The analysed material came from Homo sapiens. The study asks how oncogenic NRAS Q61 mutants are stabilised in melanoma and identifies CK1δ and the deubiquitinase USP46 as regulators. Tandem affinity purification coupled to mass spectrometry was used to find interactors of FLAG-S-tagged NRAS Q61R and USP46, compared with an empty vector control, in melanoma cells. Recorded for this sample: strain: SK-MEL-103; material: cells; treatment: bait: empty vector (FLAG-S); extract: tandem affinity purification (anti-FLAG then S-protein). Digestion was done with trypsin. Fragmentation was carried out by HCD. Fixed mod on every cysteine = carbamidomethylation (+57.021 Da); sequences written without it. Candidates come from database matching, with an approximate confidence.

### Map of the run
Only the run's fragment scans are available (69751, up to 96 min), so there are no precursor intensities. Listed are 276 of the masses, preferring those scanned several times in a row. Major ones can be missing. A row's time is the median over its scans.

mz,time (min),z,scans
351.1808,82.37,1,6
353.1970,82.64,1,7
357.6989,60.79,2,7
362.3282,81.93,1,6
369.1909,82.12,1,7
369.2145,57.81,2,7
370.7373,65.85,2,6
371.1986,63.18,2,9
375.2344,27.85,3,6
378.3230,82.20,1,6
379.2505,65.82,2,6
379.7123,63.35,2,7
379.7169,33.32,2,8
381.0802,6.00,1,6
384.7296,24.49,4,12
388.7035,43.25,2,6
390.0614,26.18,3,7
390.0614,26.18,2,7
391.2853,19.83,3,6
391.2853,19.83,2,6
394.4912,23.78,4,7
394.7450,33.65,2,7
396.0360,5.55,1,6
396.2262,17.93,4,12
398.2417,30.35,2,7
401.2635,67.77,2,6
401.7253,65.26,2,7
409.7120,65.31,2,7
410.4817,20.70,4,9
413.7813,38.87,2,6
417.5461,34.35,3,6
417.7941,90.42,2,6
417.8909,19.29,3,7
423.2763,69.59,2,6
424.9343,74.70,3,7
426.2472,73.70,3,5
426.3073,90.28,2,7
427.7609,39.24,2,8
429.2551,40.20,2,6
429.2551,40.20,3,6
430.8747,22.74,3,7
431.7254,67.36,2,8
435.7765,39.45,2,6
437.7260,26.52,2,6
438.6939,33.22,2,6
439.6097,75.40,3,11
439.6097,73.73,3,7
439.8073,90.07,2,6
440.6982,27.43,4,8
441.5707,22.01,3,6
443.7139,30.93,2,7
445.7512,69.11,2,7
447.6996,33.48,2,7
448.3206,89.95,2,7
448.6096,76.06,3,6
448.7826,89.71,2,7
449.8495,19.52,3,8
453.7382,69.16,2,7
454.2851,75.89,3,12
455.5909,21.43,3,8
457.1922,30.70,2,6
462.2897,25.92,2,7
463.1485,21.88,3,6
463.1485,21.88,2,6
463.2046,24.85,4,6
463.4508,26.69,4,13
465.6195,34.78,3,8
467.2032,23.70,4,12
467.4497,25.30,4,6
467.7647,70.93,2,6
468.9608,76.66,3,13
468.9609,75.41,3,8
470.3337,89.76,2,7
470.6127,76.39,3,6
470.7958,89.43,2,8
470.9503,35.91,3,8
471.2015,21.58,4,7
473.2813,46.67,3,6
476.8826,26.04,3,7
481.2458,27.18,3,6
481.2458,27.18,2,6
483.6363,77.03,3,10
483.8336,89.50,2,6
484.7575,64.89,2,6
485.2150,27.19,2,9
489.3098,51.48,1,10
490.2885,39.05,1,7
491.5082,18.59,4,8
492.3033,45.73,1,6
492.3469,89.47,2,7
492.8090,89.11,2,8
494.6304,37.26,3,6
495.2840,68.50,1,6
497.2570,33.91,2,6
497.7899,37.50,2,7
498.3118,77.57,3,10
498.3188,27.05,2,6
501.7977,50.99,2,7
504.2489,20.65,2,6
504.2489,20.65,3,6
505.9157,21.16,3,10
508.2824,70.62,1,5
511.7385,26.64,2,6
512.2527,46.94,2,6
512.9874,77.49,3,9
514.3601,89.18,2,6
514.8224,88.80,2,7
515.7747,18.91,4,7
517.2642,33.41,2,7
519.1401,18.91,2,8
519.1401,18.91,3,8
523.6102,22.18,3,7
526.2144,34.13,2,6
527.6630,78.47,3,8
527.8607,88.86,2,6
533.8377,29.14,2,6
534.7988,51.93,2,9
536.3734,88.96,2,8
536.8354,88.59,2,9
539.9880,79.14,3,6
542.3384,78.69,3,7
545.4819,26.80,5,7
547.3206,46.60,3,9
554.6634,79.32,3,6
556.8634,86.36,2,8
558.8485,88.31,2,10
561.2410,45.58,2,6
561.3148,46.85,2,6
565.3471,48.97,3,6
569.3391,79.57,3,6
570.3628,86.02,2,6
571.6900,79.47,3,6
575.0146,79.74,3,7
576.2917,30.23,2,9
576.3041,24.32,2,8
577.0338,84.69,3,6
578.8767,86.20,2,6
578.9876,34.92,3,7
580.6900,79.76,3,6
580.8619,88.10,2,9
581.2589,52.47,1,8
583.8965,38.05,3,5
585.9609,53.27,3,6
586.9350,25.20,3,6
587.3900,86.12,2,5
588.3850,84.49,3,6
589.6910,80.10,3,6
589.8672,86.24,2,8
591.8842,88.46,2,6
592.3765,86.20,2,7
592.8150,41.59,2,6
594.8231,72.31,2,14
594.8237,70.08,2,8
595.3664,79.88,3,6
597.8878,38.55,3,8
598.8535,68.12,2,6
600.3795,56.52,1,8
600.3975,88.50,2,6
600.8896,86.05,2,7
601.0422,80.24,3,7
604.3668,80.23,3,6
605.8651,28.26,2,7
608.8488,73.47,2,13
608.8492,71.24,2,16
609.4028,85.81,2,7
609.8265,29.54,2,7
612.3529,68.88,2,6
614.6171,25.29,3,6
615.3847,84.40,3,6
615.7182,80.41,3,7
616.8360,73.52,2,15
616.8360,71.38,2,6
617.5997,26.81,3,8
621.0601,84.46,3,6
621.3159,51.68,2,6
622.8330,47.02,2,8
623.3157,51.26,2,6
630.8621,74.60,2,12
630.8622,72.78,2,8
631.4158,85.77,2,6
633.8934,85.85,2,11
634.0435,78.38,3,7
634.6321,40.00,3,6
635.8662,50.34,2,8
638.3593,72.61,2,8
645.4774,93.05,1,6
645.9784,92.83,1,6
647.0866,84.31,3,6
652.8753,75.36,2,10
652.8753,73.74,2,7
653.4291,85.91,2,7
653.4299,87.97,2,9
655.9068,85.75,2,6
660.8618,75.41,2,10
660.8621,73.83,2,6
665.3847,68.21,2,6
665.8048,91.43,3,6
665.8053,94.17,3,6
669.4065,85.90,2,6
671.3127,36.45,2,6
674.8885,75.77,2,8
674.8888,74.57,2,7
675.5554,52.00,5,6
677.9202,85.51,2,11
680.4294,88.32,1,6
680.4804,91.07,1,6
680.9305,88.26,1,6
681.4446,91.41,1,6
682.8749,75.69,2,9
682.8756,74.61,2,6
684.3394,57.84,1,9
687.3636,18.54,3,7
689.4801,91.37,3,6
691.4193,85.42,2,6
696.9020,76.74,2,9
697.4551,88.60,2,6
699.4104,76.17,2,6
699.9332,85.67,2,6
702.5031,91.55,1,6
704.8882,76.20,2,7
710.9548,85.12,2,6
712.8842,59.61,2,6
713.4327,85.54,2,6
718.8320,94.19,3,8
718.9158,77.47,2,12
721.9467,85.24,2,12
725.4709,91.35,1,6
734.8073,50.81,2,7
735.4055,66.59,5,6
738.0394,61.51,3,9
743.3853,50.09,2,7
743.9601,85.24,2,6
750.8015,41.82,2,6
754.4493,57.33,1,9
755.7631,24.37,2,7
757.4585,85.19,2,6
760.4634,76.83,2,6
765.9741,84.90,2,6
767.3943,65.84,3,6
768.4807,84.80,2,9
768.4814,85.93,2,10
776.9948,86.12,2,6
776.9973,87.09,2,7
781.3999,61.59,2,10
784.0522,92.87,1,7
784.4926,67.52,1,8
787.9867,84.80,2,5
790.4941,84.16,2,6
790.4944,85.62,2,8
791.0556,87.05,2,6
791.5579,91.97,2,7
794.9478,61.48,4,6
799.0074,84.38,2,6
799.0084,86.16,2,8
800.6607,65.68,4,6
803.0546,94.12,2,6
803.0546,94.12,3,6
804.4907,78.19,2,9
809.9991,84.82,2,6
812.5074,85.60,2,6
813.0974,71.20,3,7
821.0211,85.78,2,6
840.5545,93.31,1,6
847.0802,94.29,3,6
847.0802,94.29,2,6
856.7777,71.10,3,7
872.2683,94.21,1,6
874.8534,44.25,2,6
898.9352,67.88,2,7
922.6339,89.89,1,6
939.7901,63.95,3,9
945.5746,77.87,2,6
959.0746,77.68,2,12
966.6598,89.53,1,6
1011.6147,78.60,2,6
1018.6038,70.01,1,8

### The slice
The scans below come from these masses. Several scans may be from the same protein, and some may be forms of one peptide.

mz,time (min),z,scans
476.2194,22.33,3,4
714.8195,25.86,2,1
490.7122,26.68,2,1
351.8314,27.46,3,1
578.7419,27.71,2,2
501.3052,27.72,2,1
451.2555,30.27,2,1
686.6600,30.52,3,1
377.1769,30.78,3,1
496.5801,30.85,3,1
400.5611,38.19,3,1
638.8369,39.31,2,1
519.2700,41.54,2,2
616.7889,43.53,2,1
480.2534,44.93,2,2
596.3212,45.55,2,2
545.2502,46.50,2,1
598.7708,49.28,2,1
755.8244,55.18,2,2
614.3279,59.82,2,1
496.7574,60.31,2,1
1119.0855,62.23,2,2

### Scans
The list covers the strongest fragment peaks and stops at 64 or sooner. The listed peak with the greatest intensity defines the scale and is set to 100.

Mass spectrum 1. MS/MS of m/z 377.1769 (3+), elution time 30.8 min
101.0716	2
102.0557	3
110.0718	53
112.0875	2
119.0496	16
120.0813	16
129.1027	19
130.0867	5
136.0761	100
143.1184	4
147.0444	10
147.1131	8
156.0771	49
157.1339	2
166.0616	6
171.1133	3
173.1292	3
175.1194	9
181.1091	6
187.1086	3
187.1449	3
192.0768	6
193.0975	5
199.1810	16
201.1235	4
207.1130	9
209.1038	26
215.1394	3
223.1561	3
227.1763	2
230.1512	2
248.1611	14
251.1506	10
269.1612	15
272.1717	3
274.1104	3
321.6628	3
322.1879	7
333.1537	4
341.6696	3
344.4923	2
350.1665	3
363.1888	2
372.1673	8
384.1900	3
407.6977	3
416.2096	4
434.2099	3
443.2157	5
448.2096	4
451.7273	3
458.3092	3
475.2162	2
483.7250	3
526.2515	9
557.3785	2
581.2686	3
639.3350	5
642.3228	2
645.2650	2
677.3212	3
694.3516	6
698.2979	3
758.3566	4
Suggested sequence: YAHLNM[+15.9949]DLH
Certainty: 99%
From: KH domain-containing, RNA-binding, signal transduction-associated protein 1 (KHDRBS1, Q07666)
Peak identities:
110.0718: immonium H
136.0761: immonium Y
156.0771: y1
181.1091: internal AH-CO
207.1130: a2
209.1038: internal AH
251.1506: y2-H2O
269.1612: y2
322.1879: internal AHL
372.1673: b3
384.1900: y3
416.2096: y7-CH4SO^2
448.2096: y7^2
451.7273: y8-CH4SO^2
475.2162: y8-NH3^2
483.7250: y8^2
581.2686: y5-CH4SO
645.2650: y5
694.3516: y6-CH4SO
758.3566: y6

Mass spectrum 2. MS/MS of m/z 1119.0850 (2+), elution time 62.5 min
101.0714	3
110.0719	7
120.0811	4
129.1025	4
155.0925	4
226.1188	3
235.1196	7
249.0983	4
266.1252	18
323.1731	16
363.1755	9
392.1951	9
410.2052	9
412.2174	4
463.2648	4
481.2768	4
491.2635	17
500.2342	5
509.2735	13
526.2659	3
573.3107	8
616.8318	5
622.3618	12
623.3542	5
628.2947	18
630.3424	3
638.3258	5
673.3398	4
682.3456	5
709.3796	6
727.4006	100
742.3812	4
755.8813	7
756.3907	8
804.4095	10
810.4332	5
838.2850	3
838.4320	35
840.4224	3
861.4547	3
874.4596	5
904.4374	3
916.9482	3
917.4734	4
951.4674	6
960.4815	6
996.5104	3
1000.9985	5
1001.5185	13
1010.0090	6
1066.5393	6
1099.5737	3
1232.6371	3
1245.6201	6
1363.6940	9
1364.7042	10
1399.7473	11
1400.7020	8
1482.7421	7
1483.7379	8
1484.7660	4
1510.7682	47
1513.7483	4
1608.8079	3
Suggested sequence: no reliable match

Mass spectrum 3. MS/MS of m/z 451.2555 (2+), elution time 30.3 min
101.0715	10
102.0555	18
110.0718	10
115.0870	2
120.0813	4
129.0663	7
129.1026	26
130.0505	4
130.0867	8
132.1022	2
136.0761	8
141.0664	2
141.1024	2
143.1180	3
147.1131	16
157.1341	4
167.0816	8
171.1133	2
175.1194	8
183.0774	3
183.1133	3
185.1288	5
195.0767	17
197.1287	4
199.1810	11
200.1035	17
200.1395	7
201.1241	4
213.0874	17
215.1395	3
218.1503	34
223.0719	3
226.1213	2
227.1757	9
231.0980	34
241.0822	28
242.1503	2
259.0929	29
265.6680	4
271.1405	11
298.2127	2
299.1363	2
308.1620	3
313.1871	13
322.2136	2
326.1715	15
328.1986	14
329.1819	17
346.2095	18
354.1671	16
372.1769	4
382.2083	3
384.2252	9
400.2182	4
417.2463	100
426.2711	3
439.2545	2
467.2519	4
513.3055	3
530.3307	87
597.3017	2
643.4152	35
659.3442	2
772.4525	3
Suggested sequence: EEILAQAK
Certainty: 98%
From: Myosin-9 (MYH9, P35579)
Peak identities:
101.0715: immonium Q
102.0555: a1
129.1026: y1-H2O
130.0867: y1-NH3
147.1131: y1
157.1341: internal LA-CO
185.1288: internal LA
199.1810: internal IL-CO
200.1035: internal AQ
200.1395: y2-H2O
201.1241: y2-NH3
218.1503: y2
227.1757: internal IL
231.0980: a2
241.0822: b2-H2O
259.0929: b2
265.6680: y5^2
271.1405: internal AQA
298.2127: internal ILA
313.1871: internal LAQ
322.2136: y6^2
328.1986: y3-H2O
329.1819: y3-NH3
346.2095: y3
354.1671: b3-H2O
372.1769: b3
384.2252: internal LAQA
400.2182: y4-NH3
417.2463: y4
426.2711: internal ILAQ
467.2519: b4-H2O
513.3055: y5-NH3
530.3307: y5
643.4152: y6
772.4525: y7

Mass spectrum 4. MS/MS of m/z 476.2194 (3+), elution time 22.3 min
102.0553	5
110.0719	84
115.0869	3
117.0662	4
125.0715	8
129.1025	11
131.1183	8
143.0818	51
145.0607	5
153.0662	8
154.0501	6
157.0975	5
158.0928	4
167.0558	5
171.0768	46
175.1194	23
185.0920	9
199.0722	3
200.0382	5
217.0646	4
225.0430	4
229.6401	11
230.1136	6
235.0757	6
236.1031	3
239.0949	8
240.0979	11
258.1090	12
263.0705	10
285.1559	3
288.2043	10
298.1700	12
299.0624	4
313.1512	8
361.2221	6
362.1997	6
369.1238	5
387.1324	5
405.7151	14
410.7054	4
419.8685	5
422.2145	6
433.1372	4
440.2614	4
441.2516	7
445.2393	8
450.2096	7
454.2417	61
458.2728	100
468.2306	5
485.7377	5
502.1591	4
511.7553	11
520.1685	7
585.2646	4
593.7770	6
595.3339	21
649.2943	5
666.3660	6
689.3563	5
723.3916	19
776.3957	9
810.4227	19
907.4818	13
Suggested sequence: [+26.0157]-SGSM[+15.9949]DPSGAHPSVR
Certainty: 85%
From: KH domain-containing, RNA-binding, signal transduction-associated protein 1 (KHDRBS1, Q07666)
Peak identities:
110.0719: immonium H
117.0662: internal GS-CO
143.0818: a2
145.0607: internal GS
153.0662: b2-H2O
157.0975: internal PS-CO
158.0928: y1-NH3
171.0768: b2
175.1194: y1
185.0920: internal PS
217.0646: internal SM[+15.9949]-H2O
229.6401: y4^2
230.1136: a3
235.0757: internal SM[+15.9949]
240.0979: b3-H2O
258.1090: b3
263.0705: internal M[+15.9949]D
298.1700: y5^2
313.1512: internal PSGA
361.2221: y3
362.1997: y7^2
387.1324: b4-H2O
405.7151: y8^2
440.2614: y4-H2O
445.2393: y9-H2O^2
450.2096: internal PSGAH
454.2417: y9^2
458.2728: y4
502.1591: b5-H2O
511.7553: y10^2
520.1685: b5
595.3339: y5
666.3660: y6
723.3916: y7
810.4227: y8
907.4818: y9

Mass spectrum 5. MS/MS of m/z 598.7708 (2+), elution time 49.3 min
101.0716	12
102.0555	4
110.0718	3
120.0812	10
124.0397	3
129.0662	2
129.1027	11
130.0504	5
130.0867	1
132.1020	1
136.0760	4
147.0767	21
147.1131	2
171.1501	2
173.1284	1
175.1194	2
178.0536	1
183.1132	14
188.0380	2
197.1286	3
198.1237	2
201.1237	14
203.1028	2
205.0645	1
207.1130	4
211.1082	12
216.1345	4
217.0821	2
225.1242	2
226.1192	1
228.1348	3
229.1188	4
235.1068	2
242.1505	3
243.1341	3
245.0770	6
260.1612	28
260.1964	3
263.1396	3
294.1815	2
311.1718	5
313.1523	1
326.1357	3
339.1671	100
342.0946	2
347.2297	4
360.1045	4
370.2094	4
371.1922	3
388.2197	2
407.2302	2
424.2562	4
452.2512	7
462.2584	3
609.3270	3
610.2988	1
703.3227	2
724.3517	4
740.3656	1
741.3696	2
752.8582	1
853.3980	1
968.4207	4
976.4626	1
Suggested sequence: EVDEDFDSKL
Certainty: 99%
From: EF-hand domain-containing protein D2 (EFHD2, Q96C19)
Peak identities:
102.0555: a1
120.0812: immonium F
132.1020: y1
201.1237: a2
211.1082: b2-H2O
229.1188: b2
260.1964: y2
326.1357: b3-H2O
347.2297: y3
462.2584: y4
609.3270: y5
724.3517: y6
853.3980: y7
968.4207: y8

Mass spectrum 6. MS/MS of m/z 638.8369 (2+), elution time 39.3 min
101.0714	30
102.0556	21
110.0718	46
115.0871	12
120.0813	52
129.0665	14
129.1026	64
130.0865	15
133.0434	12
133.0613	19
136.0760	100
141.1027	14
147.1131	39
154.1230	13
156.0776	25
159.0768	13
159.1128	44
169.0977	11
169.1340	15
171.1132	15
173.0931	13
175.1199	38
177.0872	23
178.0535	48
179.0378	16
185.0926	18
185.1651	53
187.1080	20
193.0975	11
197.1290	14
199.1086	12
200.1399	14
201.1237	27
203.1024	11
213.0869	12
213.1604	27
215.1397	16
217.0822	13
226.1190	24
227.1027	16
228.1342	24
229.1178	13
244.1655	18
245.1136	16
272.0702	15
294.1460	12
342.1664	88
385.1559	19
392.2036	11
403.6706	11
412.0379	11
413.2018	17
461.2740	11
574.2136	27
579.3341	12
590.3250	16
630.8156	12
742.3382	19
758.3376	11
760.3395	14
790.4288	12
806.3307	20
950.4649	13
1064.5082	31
Suggested sequence: VLNCDTISQVK
Certainty: 85%
From: Plexin-B2 (PLXNB2, O15031)
Peak identities:
101.0714: immonium Q
129.1026: y1-H2O
130.0865: y1-NH3
133.0434: immonium C(cam)
147.1131: y1
185.1651: a2
213.1604: b2
461.2740: y4
790.4288: y7
950.4649: y8
1064.5082: y9

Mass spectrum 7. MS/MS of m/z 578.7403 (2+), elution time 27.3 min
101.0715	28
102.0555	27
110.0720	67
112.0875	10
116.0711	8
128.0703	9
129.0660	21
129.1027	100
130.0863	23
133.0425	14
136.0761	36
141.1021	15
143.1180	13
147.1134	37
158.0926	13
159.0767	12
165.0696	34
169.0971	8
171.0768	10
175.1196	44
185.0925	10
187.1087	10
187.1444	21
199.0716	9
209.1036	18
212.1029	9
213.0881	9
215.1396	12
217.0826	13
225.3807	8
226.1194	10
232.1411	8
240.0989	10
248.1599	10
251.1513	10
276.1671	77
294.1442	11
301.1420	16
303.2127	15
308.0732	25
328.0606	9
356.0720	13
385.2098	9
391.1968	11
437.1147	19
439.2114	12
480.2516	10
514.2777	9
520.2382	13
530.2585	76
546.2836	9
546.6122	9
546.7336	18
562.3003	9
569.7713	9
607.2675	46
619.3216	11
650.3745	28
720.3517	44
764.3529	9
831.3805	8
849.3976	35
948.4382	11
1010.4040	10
Suggested sequence: M[+15.9949]CELSEDTR
Certainty: 99%
From: Spermatogenesis-associated protein 6 (SPATA6, Q9NWH7)
Peak identities:
102.0555: immonium E
112.0875: immonium R-NH3
133.0425: immonium C(cam)
158.0926: y1-NH3
175.1196: y1
276.1671: y2
308.0732: b2
391.1968: y3
437.1147: b3
520.2382: y4
546.7336: prec-CH4SO^2
607.2675: y5
720.3517: y6
831.3805: y7-H2O
849.3976: y7

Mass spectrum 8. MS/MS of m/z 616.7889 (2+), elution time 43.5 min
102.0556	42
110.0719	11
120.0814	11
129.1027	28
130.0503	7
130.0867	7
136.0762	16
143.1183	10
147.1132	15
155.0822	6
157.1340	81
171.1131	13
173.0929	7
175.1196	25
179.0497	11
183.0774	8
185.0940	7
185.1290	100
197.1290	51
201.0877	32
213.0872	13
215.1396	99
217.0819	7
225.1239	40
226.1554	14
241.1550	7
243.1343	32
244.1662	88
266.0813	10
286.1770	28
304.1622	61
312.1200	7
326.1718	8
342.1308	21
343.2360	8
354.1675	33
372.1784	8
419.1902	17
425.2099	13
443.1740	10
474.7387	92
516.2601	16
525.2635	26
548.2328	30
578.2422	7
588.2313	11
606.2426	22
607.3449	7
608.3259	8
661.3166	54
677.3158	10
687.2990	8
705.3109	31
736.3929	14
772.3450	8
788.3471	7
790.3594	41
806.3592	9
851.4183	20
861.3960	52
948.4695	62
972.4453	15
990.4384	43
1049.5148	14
Suggested sequence: ELEAELEDER
Certainty: 99%
From: Myosin-10 (MYH10, P35580)
Peak identities:
102.0556: a1
175.1196: y1
215.1396: a2
225.1239: b2-H2O
243.1343: b2
304.1622: y2
354.1675: b3-H2O
372.1784: b3
419.1902: y3
548.2328: y4
661.3166: y5
772.3450: y6-H2O
790.3594: y6
861.3960: y7
990.4384: y8

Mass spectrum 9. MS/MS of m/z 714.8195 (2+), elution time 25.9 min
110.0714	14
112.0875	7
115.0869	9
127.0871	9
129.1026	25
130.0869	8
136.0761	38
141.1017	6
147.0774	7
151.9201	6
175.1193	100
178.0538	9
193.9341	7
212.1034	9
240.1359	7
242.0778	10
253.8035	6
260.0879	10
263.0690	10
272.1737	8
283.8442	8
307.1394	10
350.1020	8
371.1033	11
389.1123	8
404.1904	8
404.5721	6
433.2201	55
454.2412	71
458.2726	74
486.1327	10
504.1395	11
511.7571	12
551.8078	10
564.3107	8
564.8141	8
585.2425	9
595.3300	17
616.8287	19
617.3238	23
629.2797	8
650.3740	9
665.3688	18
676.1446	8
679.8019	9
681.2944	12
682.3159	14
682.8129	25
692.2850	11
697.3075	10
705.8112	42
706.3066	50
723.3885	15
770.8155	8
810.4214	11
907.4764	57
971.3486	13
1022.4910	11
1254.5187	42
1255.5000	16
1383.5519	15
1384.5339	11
Suggested sequence: [+27.9949]-SGSM[+15.9949]DPSGAHPSVR
Certainty: 35%
Runners-up: SGS[+27.9949]M[+15.9949]DPSGAHPSVR, probability 30%; S[+27.9949]GSM[+15.9949]DPSGAHPSVR, probability 20%
Positional isomers that this scan does not fully resolve.
From: KH domain-containing, RNA-binding, signal transduction-associated protein 1 (KHDRBS1, Q07666)
Peak identities (first sequence):
110.0714: immonium H
112.0875: immonium R-NH3
175.1193: y1
242.0778: b3-H2O
260.0879: b3
263.0690: internal M[+15.9949]D
350.1020: internal SM[+15.9949]D
389.1123: b4-H2O
454.2412: y9^2
458.2726: y4
504.1395: b5-H2O
511.7571: y10^2
595.3300: y5
682.8129: prec-CH4SO^2
705.8112: prec-H2O^2
706.3066: prec-NH3^2
723.3885: y7
810.4214: y8
907.4764: y9
971.3486: b10
1022.4910: y10
1254.5187: b13

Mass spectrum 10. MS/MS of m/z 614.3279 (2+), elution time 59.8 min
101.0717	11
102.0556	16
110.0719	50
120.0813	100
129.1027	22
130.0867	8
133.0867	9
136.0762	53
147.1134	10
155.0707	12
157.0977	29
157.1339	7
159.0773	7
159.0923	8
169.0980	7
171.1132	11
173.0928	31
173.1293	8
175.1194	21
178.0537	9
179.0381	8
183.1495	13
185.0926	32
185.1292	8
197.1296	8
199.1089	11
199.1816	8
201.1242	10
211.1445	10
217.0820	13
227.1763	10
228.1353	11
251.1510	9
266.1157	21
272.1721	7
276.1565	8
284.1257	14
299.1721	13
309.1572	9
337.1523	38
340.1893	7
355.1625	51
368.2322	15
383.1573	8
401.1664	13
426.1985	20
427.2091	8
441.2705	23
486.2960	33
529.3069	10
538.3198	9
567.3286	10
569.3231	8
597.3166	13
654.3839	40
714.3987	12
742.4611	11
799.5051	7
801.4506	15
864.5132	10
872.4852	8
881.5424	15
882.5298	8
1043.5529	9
Suggested sequence: SPSELFAQHIV
Certainty: 70%
From: Thyroid hormone receptor-associated protein 3 (THRAP3, Q9Y2W1), if the peptide is right
Peak identities:
101.0717: immonium Q
102.0556: immonium E
110.0719: immonium H
120.0813: immonium F
157.0977: a2
185.0926: b2
368.2322: y3
383.1573: b4-H2O
401.1664: b4
567.3286: y5
714.3987: y6
1043.5529: y9

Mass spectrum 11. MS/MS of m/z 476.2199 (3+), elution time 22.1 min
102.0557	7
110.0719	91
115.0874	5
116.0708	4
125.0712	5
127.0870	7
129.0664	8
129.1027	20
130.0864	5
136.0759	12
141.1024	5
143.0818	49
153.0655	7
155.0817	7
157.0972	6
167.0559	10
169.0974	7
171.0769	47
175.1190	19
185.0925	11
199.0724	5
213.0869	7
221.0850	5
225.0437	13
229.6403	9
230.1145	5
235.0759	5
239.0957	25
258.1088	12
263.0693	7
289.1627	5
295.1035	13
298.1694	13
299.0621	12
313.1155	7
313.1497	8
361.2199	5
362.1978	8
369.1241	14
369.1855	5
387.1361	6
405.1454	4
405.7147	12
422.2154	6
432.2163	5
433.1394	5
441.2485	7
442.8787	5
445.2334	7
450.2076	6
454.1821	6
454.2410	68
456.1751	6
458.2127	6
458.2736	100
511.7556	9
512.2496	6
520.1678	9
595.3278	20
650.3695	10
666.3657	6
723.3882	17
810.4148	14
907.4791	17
The same precursor as scan 4 and at about the same time. Recurring here: scan 4's y6, y7, y7^2, y8, y8^2, y9, y9^2 and y10^2.
Suggested sequence: [+26.0157]-SGSM[+15.9949]DPSGAHPSVR
Certainty: 85%
From: KH domain-containing, RNA-binding, signal transduction-associated protein 1 (KHDRBS1, Q07666)
Peak identities:
110.0719: immonium H
129.0664: internal GA
143.0818: a2
153.0655: b2-H2O
157.0972: internal PS-CO
171.0769: b2
175.1190: y1
185.0925: internal PS
213.0869: internal DP
229.6403: y4^2
230.1145: a3
235.0759: internal SM[+15.9949]
258.1088: b3
263.0693: internal M[+15.9949]D
289.1627: y5-H2O^2
298.1694: y5^2
313.1497: internal PSGA
361.2199: y3
362.1978: y7^2
387.1361: b4-H2O
405.1454: b4
405.7147: y8^2
441.2485: y4-NH3
445.2334: y9-H2O^2
450.2076: internal PSGAH
454.2410: y9^2
456.1751: b5-CH4SO
458.2736: y4
511.7556: y10^2
520.1678: b5
595.3278: y5
666.3657: y6
723.3882: y7
810.4148: y8
907.4791: y9

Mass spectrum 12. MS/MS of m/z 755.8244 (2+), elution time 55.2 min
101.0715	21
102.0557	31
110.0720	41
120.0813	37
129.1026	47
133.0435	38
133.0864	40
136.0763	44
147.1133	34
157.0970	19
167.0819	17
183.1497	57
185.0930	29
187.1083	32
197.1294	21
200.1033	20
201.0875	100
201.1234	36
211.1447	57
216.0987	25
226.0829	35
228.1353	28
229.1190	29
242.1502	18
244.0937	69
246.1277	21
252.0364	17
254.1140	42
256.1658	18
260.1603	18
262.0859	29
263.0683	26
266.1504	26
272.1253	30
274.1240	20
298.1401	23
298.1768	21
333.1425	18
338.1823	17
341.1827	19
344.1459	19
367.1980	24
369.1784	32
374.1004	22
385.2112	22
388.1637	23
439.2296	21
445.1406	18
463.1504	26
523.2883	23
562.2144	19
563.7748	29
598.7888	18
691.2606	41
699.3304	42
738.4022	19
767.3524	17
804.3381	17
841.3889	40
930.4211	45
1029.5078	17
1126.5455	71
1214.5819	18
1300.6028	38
Suggested sequence: VEDM[+15.9949]AELTCLNEA
Certainty: 75%
From: Myosin-9 (MYH9, P35579) (or a close relative), if the peptide is right
Peak identities:
102.0557: immonium E
133.0435: immonium C(cam)
201.0875: y2-H2O
201.1234: a2
229.1190: b2
333.1425: y3
344.1459: b3
562.2144: b5
691.2606: b6
804.3381: b7
841.3889: b8-CH4SO

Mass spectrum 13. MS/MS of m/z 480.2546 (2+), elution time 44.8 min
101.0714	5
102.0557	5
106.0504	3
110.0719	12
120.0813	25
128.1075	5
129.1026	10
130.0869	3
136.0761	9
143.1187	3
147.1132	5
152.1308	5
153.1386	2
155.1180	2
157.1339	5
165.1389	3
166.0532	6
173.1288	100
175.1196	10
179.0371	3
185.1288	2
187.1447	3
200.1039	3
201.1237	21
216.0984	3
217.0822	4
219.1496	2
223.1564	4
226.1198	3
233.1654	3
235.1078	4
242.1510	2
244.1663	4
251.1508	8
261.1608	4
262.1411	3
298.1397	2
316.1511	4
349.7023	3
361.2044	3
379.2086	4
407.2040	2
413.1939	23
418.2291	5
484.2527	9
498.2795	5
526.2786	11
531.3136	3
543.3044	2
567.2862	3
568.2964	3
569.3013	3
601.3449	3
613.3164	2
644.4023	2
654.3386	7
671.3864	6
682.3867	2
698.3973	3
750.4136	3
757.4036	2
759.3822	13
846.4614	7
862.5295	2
Suggested sequence: SIFQHIQS
Certainty: 90%
From: Thyroid hormone receptor-associated protein 3 (THRAP3, Q9Y2W1)
Peak identities:
101.0714: immonium Q
106.0504: y1
110.0719: immonium H
120.0813: immonium F
173.1288: a2
201.1237: b2
216.0984: y2-H2O
217.0822: y2-NH3
223.1564: internal HI-CO
233.1654: internal IF-CO
242.1510: internal IQ
251.1508: internal HI
261.1608: internal IF
379.2086: internal QHI
413.1939: internal FQH
484.2527: y4
526.2786: internal IFQH
613.3164: b5
759.3822: y6

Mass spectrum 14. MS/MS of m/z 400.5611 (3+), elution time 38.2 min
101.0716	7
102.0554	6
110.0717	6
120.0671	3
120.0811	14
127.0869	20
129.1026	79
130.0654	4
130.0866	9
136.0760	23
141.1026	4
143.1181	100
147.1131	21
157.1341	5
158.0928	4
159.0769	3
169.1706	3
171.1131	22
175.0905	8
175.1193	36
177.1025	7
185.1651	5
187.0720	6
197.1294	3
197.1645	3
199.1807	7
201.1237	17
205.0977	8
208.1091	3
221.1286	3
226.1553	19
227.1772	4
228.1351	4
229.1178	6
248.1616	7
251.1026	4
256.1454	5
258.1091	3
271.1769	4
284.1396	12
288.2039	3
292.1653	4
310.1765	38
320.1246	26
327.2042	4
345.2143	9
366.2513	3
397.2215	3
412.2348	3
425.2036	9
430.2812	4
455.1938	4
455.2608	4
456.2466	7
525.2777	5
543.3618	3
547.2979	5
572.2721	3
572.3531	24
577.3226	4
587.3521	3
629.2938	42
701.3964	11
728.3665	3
Suggested sequence: AMKPWIQPKT
Certainty: 35%
From: Alpha-S2-casein (CSN1S2, P02663, Bos taurus), a common contaminant, if the peptide is right
Peak identities:
101.0716: immonium Q
102.0554: y1-H2O
120.0671: y1
175.0905: a2
228.1351: y4-H2O^2
248.1616: y2
327.2042: y3-H2O
345.2143: y3
455.2608: y4-H2O
456.2466: y4-NH3

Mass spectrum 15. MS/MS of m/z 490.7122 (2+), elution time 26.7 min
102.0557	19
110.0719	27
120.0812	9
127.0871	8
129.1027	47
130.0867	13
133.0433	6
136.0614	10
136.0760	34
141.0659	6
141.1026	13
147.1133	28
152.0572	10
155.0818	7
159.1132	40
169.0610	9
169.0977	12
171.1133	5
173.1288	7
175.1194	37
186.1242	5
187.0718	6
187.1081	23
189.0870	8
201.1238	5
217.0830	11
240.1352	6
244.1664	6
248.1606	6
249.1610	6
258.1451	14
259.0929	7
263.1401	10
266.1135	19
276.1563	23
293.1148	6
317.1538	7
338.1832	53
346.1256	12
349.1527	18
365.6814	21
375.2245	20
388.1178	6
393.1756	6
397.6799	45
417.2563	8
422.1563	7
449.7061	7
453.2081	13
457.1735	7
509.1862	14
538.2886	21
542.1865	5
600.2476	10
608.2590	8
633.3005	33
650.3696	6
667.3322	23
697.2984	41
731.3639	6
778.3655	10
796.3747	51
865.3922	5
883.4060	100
Suggested sequence: EGPPM[+15.9949]DYR
Certainty: 99%
From: RNA-binding protein 6 (RBM6, P78332)
Peak identities:
102.0557: a1
136.0760: immonium Y
169.0610: b2-H2O
175.1194: y1
187.0718: b2
266.1135: b3-H2O
317.1538: y5-CH4SO^2
338.1832: y2
349.1527: y5^2
365.6814: y6-CH4SO^2
397.6799: y6^2
453.2081: y3
457.1735: internal PPM[+15.9949]D
600.2476: y4
633.3005: y5-CH4SO
697.2984: y5

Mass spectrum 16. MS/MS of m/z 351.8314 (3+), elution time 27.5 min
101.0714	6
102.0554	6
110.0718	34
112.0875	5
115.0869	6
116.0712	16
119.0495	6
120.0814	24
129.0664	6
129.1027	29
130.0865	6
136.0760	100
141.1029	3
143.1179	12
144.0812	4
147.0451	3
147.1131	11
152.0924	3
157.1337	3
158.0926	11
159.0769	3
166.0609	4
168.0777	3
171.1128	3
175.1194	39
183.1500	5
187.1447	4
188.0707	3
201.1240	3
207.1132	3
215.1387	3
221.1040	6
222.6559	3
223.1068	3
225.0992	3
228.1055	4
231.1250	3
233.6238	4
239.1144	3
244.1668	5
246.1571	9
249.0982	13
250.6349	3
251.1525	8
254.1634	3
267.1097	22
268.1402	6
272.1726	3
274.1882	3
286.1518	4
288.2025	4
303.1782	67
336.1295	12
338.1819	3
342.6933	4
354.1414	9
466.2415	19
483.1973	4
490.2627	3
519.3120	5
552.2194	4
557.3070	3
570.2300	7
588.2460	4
Suggested sequence: EHSFSYGAR
Certainty: 99%
From: RNA-binding protein 6 (RBM6, P78332)
Peak identities:
101.0714: internal GA-CO
102.0554: a1
110.0718: immonium H
112.0875: immonium R-NH3
120.0814: immonium F
129.0664: internal GA
136.0760: immonium Y
152.0924: y3^2
158.0926: y1-NH3
175.1194: y1
225.0992: internal HS
233.6238: y4^2
239.1144: a2
246.1571: y2
249.0982: b2-H2O
267.1097: b2
286.1518: y3-NH3
303.1782: y3
336.1295: b3-H2O
354.1414: b3
466.2415: y4
483.1973: b4-H2O
570.2300: b5-H2O
588.2460: b5

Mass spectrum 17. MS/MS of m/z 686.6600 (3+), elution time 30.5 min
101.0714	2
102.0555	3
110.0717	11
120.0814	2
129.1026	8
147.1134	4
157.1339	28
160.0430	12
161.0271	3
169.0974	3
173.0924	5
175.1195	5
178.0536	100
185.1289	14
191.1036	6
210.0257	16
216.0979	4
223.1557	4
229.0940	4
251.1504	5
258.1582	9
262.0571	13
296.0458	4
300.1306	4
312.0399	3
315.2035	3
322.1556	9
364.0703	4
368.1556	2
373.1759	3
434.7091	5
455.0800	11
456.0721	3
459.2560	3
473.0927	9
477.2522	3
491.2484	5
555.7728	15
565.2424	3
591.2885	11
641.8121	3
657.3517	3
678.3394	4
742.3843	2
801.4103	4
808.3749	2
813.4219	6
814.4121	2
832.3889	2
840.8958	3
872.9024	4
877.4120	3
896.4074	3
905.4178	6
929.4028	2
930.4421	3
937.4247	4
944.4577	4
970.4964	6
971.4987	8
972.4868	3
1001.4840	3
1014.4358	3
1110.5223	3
Suggested sequence: ALEEETKNHEAQIQDM[+15.9949]R
Certainty: 99%
From: Myosin-10 (MYH10, P35580)
Peak identities:
101.0714: immonium Q
102.0555: immonium E
110.0717: immonium H
157.1339: a2
175.1195: y1
185.1289: b2
258.1582: y2-CH4SO
322.1556: y2
565.2424: y4
742.3843: y6-CH4SO
808.3749: y13^2
813.4219: y7-CH4SO
872.9024: y14^2
937.4247: y15^2

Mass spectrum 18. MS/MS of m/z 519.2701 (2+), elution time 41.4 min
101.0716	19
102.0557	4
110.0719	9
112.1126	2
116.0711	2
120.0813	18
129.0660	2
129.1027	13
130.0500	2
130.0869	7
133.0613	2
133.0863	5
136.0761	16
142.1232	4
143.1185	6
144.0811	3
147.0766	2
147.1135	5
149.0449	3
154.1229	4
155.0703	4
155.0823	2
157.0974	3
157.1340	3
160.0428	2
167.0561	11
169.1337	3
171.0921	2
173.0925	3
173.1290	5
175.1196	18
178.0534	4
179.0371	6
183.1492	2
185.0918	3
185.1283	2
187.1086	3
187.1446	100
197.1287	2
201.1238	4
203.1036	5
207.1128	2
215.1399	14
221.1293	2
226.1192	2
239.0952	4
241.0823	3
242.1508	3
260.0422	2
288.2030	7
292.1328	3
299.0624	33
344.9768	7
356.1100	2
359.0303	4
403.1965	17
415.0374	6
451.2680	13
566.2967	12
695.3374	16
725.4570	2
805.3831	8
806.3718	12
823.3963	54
Suggested sequence: TIQEDYLR
Certainty: 99%
From: Myosin regulatory light chain 12A (MYL12A, P19105) (or a close relative)
Peak identities:
101.0716: immonium Q
102.0557: immonium E
136.0761: immonium Y
175.1196: y1
187.1446: a2
197.1287: b2-H2O
215.1399: b2
242.1508: internal IQ
288.2030: y2
403.1965: y6-H2O^2
451.2680: y3
566.2967: y4
695.3374: y5
805.3831: y6-H2O
806.3718: y6-NH3
823.3963: y6

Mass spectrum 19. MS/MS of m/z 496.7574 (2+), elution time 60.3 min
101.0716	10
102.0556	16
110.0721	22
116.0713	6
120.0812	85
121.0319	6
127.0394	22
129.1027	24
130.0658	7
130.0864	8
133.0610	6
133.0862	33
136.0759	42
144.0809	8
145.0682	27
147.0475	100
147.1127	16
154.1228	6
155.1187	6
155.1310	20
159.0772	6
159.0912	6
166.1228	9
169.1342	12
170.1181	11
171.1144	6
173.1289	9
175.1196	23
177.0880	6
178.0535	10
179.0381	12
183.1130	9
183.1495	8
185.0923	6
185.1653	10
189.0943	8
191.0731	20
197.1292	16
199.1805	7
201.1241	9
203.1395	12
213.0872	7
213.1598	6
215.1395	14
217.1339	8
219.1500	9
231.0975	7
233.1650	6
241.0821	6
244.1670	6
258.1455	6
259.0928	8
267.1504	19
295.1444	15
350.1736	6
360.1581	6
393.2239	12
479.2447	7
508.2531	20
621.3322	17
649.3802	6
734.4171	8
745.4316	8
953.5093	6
Suggested sequence: EEILN[+0.9840]AFR
Certainty: 85%
From: RNA-binding protein 6 (RBM6, P78332)
Peak identities:
102.0556: a1
120.0812: immonium F
175.1196: y1
231.0975: a2
241.0821: b2-H2O
259.0928: b2
393.2239: y3
508.2531: y4
621.3322: y5
734.4171: y6

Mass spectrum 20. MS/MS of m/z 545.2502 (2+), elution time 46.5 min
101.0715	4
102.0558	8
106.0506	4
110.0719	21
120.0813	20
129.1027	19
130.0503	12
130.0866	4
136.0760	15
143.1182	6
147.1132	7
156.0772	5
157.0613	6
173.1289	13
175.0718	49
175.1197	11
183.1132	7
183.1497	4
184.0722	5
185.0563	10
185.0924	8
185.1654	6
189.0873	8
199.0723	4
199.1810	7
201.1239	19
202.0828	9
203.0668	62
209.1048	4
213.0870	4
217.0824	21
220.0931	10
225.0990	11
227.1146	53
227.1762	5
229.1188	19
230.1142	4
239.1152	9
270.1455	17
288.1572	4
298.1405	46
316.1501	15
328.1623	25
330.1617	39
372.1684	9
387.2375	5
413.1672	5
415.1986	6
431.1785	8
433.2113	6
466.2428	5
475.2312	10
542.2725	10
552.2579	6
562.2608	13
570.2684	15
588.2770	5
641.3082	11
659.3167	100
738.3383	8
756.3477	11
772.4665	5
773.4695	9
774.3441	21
Suggested sequence: DSLDPSFTHA
Certainty: 99%
From: KH domain-containing, RNA-binding, signal transduction-associated protein 1 (KHDRBS1, Q07666) (or a close relative)
Peak identities:
110.0719: immonium H
120.0813: immonium F
173.1289: internal SL-CO
175.0718: a2
183.1132: internal SL-H2O
185.0563: b2-H2O
185.0924: internal PS
201.1239: internal SL
203.0668: b2
209.1048: y2-H2O
213.0870: internal DP
227.1146: y2
229.1188: internal LD
239.1152: internal TH
288.1572: a3
298.1405: b3-H2O
316.1501: b3
328.1623: y3
330.1617: y6^2
413.1672: b4-H2O
431.1785: b4
433.2113: internal PSFT
475.2312: y4
562.2608: y5
570.2684: internal PSFTH
641.3082: y6-H2O
659.3167: y6
774.3441: y7

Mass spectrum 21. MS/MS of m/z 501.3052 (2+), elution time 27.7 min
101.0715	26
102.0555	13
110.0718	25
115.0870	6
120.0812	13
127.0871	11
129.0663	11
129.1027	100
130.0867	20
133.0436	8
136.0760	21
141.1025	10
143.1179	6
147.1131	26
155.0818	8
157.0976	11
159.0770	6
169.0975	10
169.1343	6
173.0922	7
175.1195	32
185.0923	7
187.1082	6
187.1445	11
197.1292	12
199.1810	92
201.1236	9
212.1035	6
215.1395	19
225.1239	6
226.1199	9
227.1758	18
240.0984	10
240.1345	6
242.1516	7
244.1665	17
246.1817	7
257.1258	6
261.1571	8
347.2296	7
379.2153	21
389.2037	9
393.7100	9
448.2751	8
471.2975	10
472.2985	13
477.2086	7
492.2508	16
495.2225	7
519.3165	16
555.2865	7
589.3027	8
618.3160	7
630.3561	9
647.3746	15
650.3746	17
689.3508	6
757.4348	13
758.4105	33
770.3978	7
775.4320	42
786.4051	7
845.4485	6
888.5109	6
Suggested sequence: LIQQATTVK
Certainty: 99%
From: Large ribosomal subunit protein uL6 (RPL9, P32969)
Peak identities:
101.0715: immonium Q
129.1027: y1-H2O
130.0867: y1-NH3
147.1131: y1
199.1810: a2
227.1758: b2
246.1817: y2
347.2296: y3
379.2153: y7-H2O^2
448.2751: y4
519.3165: y5
647.3746: y6
758.4105: y7-NH3
775.4320: y7
888.5109: y8

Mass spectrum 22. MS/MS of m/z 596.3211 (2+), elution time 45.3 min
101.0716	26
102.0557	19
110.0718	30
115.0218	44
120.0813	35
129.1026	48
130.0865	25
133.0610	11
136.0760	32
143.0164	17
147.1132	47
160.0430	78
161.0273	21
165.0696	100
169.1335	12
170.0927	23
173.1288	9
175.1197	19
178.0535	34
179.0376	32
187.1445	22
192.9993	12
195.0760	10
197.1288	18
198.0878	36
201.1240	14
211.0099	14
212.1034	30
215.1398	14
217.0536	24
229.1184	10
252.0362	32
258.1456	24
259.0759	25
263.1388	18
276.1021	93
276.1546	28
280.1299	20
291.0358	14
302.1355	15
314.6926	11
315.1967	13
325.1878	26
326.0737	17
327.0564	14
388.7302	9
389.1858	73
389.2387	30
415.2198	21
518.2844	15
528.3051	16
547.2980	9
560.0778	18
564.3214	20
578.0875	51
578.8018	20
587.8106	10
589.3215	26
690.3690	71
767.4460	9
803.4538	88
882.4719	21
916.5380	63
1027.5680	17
Suggested sequence: M[+15.9949]QLLTAEIEK
Certainty: 99%
From: KH domain-containing, RNA-binding, signal transduction-associated protein 1 (KHDRBS1, Q07666)
Peak identities:
101.0716: immonium Q
102.0557: immonium E
129.1026: y1-H2O
130.0865: y1-NH3
147.1132: y1
212.1034: b2-CH4SO
258.1456: y2-H2O
259.0759: b2-NH3
276.1021: b2
276.1546: y2
302.1355: internal TAE
325.1878: b3-CH4SO
389.1858: b3
389.2387: y3
415.2198: internal LTAE
518.2844: y4
564.3214: prec-CH4SO^2
587.8106: prec-NH3^2
589.3215: y5
690.3690: y6
803.4538: y7
916.5380: y8
1027.5680: y9-NH3

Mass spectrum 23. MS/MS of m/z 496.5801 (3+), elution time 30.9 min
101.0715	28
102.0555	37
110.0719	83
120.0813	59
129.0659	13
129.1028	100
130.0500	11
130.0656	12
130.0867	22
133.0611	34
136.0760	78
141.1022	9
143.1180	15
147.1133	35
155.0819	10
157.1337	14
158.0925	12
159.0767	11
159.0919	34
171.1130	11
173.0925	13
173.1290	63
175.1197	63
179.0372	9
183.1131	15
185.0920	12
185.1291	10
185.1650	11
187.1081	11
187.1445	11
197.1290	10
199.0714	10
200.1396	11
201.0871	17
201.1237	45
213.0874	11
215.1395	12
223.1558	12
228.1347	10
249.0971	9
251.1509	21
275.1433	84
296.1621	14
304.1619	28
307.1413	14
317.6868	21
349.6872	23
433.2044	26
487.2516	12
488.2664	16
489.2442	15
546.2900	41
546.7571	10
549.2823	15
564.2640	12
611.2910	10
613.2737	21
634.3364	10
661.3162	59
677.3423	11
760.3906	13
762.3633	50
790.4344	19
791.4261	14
Suggested sequence: KHEAM[+15.9949]ITDLEER
Certainty: 99%
From: Myosin-9 (MYH9, P35579)
Peak identities:
102.0555: immonium E
110.0719: immonium H
158.0925: y1-NH3
175.1197: y1
304.1619: y2
307.1413: b5^2
433.2044: y3
546.2900: y4
549.2823: b5-CH4SO
613.2737: b5
661.3162: y5
762.3633: y6

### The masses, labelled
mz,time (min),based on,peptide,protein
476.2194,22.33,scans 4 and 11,[+26.0157]-SGSM[+15.9949]DPSGAHPSVR,KHDRBS1
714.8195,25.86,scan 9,[+27.9949]-SGSM[+15.9949]DPSGAHPSVR (site uncertain),KHDRBS1
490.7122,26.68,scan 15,EGPPM[+15.9949]DYR,RBM6
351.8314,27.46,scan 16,EHSFSYGAR,RBM6
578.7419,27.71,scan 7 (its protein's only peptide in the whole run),M[+15.9949]CELSEDTR,SPATA6 (rests on one peptide)
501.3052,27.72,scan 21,LIQQATTVK,RPL9
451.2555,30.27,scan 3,EEILAQAK,MYH9
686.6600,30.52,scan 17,ALEEETKNHEAQIQDM[+15.9949]R,MYH10
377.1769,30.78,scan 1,YAHLNM[+15.9949]DLH,KHDRBS1
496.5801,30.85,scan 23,KHEAM[+15.9949]ITDLEER,MYH9
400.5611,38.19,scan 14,AMKPWIQPKT (only a guess),"CSN1S2 of Bos taurus, a contaminant, if the peptide is right"
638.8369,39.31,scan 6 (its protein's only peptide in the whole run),VLNCDTISQVK,PLXNB2 (rests on one peptide)
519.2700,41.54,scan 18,TIQEDYLR,MYL12A (or a close relative)
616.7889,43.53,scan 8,ELEAELEDER,MYH10
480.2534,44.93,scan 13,SIFQHIQS,THRAP3
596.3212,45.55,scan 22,M[+15.9949]QLLTAEIEK,KHDRBS1
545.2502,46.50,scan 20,DSLDPSFTHA,KHDRBS1 (or a close relative)
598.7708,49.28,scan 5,EVDEDFDSKL,EFHD2
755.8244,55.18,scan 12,VEDM[+15.9949]AELTCLNEA (uncertain),"MYH9 (or a close relative), if the peptide is right"
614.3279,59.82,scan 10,SPSELFAQHIV (uncertain),"THRAP3, if the peptide is right"
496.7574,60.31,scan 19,EEILN[+0.9840]AFR,RBM6
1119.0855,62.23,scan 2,unassigned,-

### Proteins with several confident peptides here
- Scans 1, 4, 9, 11, 20 and 22: 4 peptides of KH domain-containing, RNA-binding, signal transduction-associated protein 1 (KHDRBS1, Q07666). These scans cover residues 18-31, 112-131 and 220-228 of its 443 residues. 1 of the peptides could also come from a close relative.
- Scans 3 and 23: 2 peptides of Myosin-9 (MYH9, P35579). These scans cover residues 1024-1035 and 1662-1669 of its 1960 residues. Scan 12 may belong here too.
- Scans 8 and 17: 2 peptides of Myosin-10 (MYH10, P35580). These scans cover residues 1182-1198 and 1600-1609 of its 1976 residues.
- Scans 15, 16 and 19: 3 peptides of RNA-binding protein 6 (RBM6, P78332). These scans cover residues 70-78, 129-136 and 470-477 of its 1123 residues.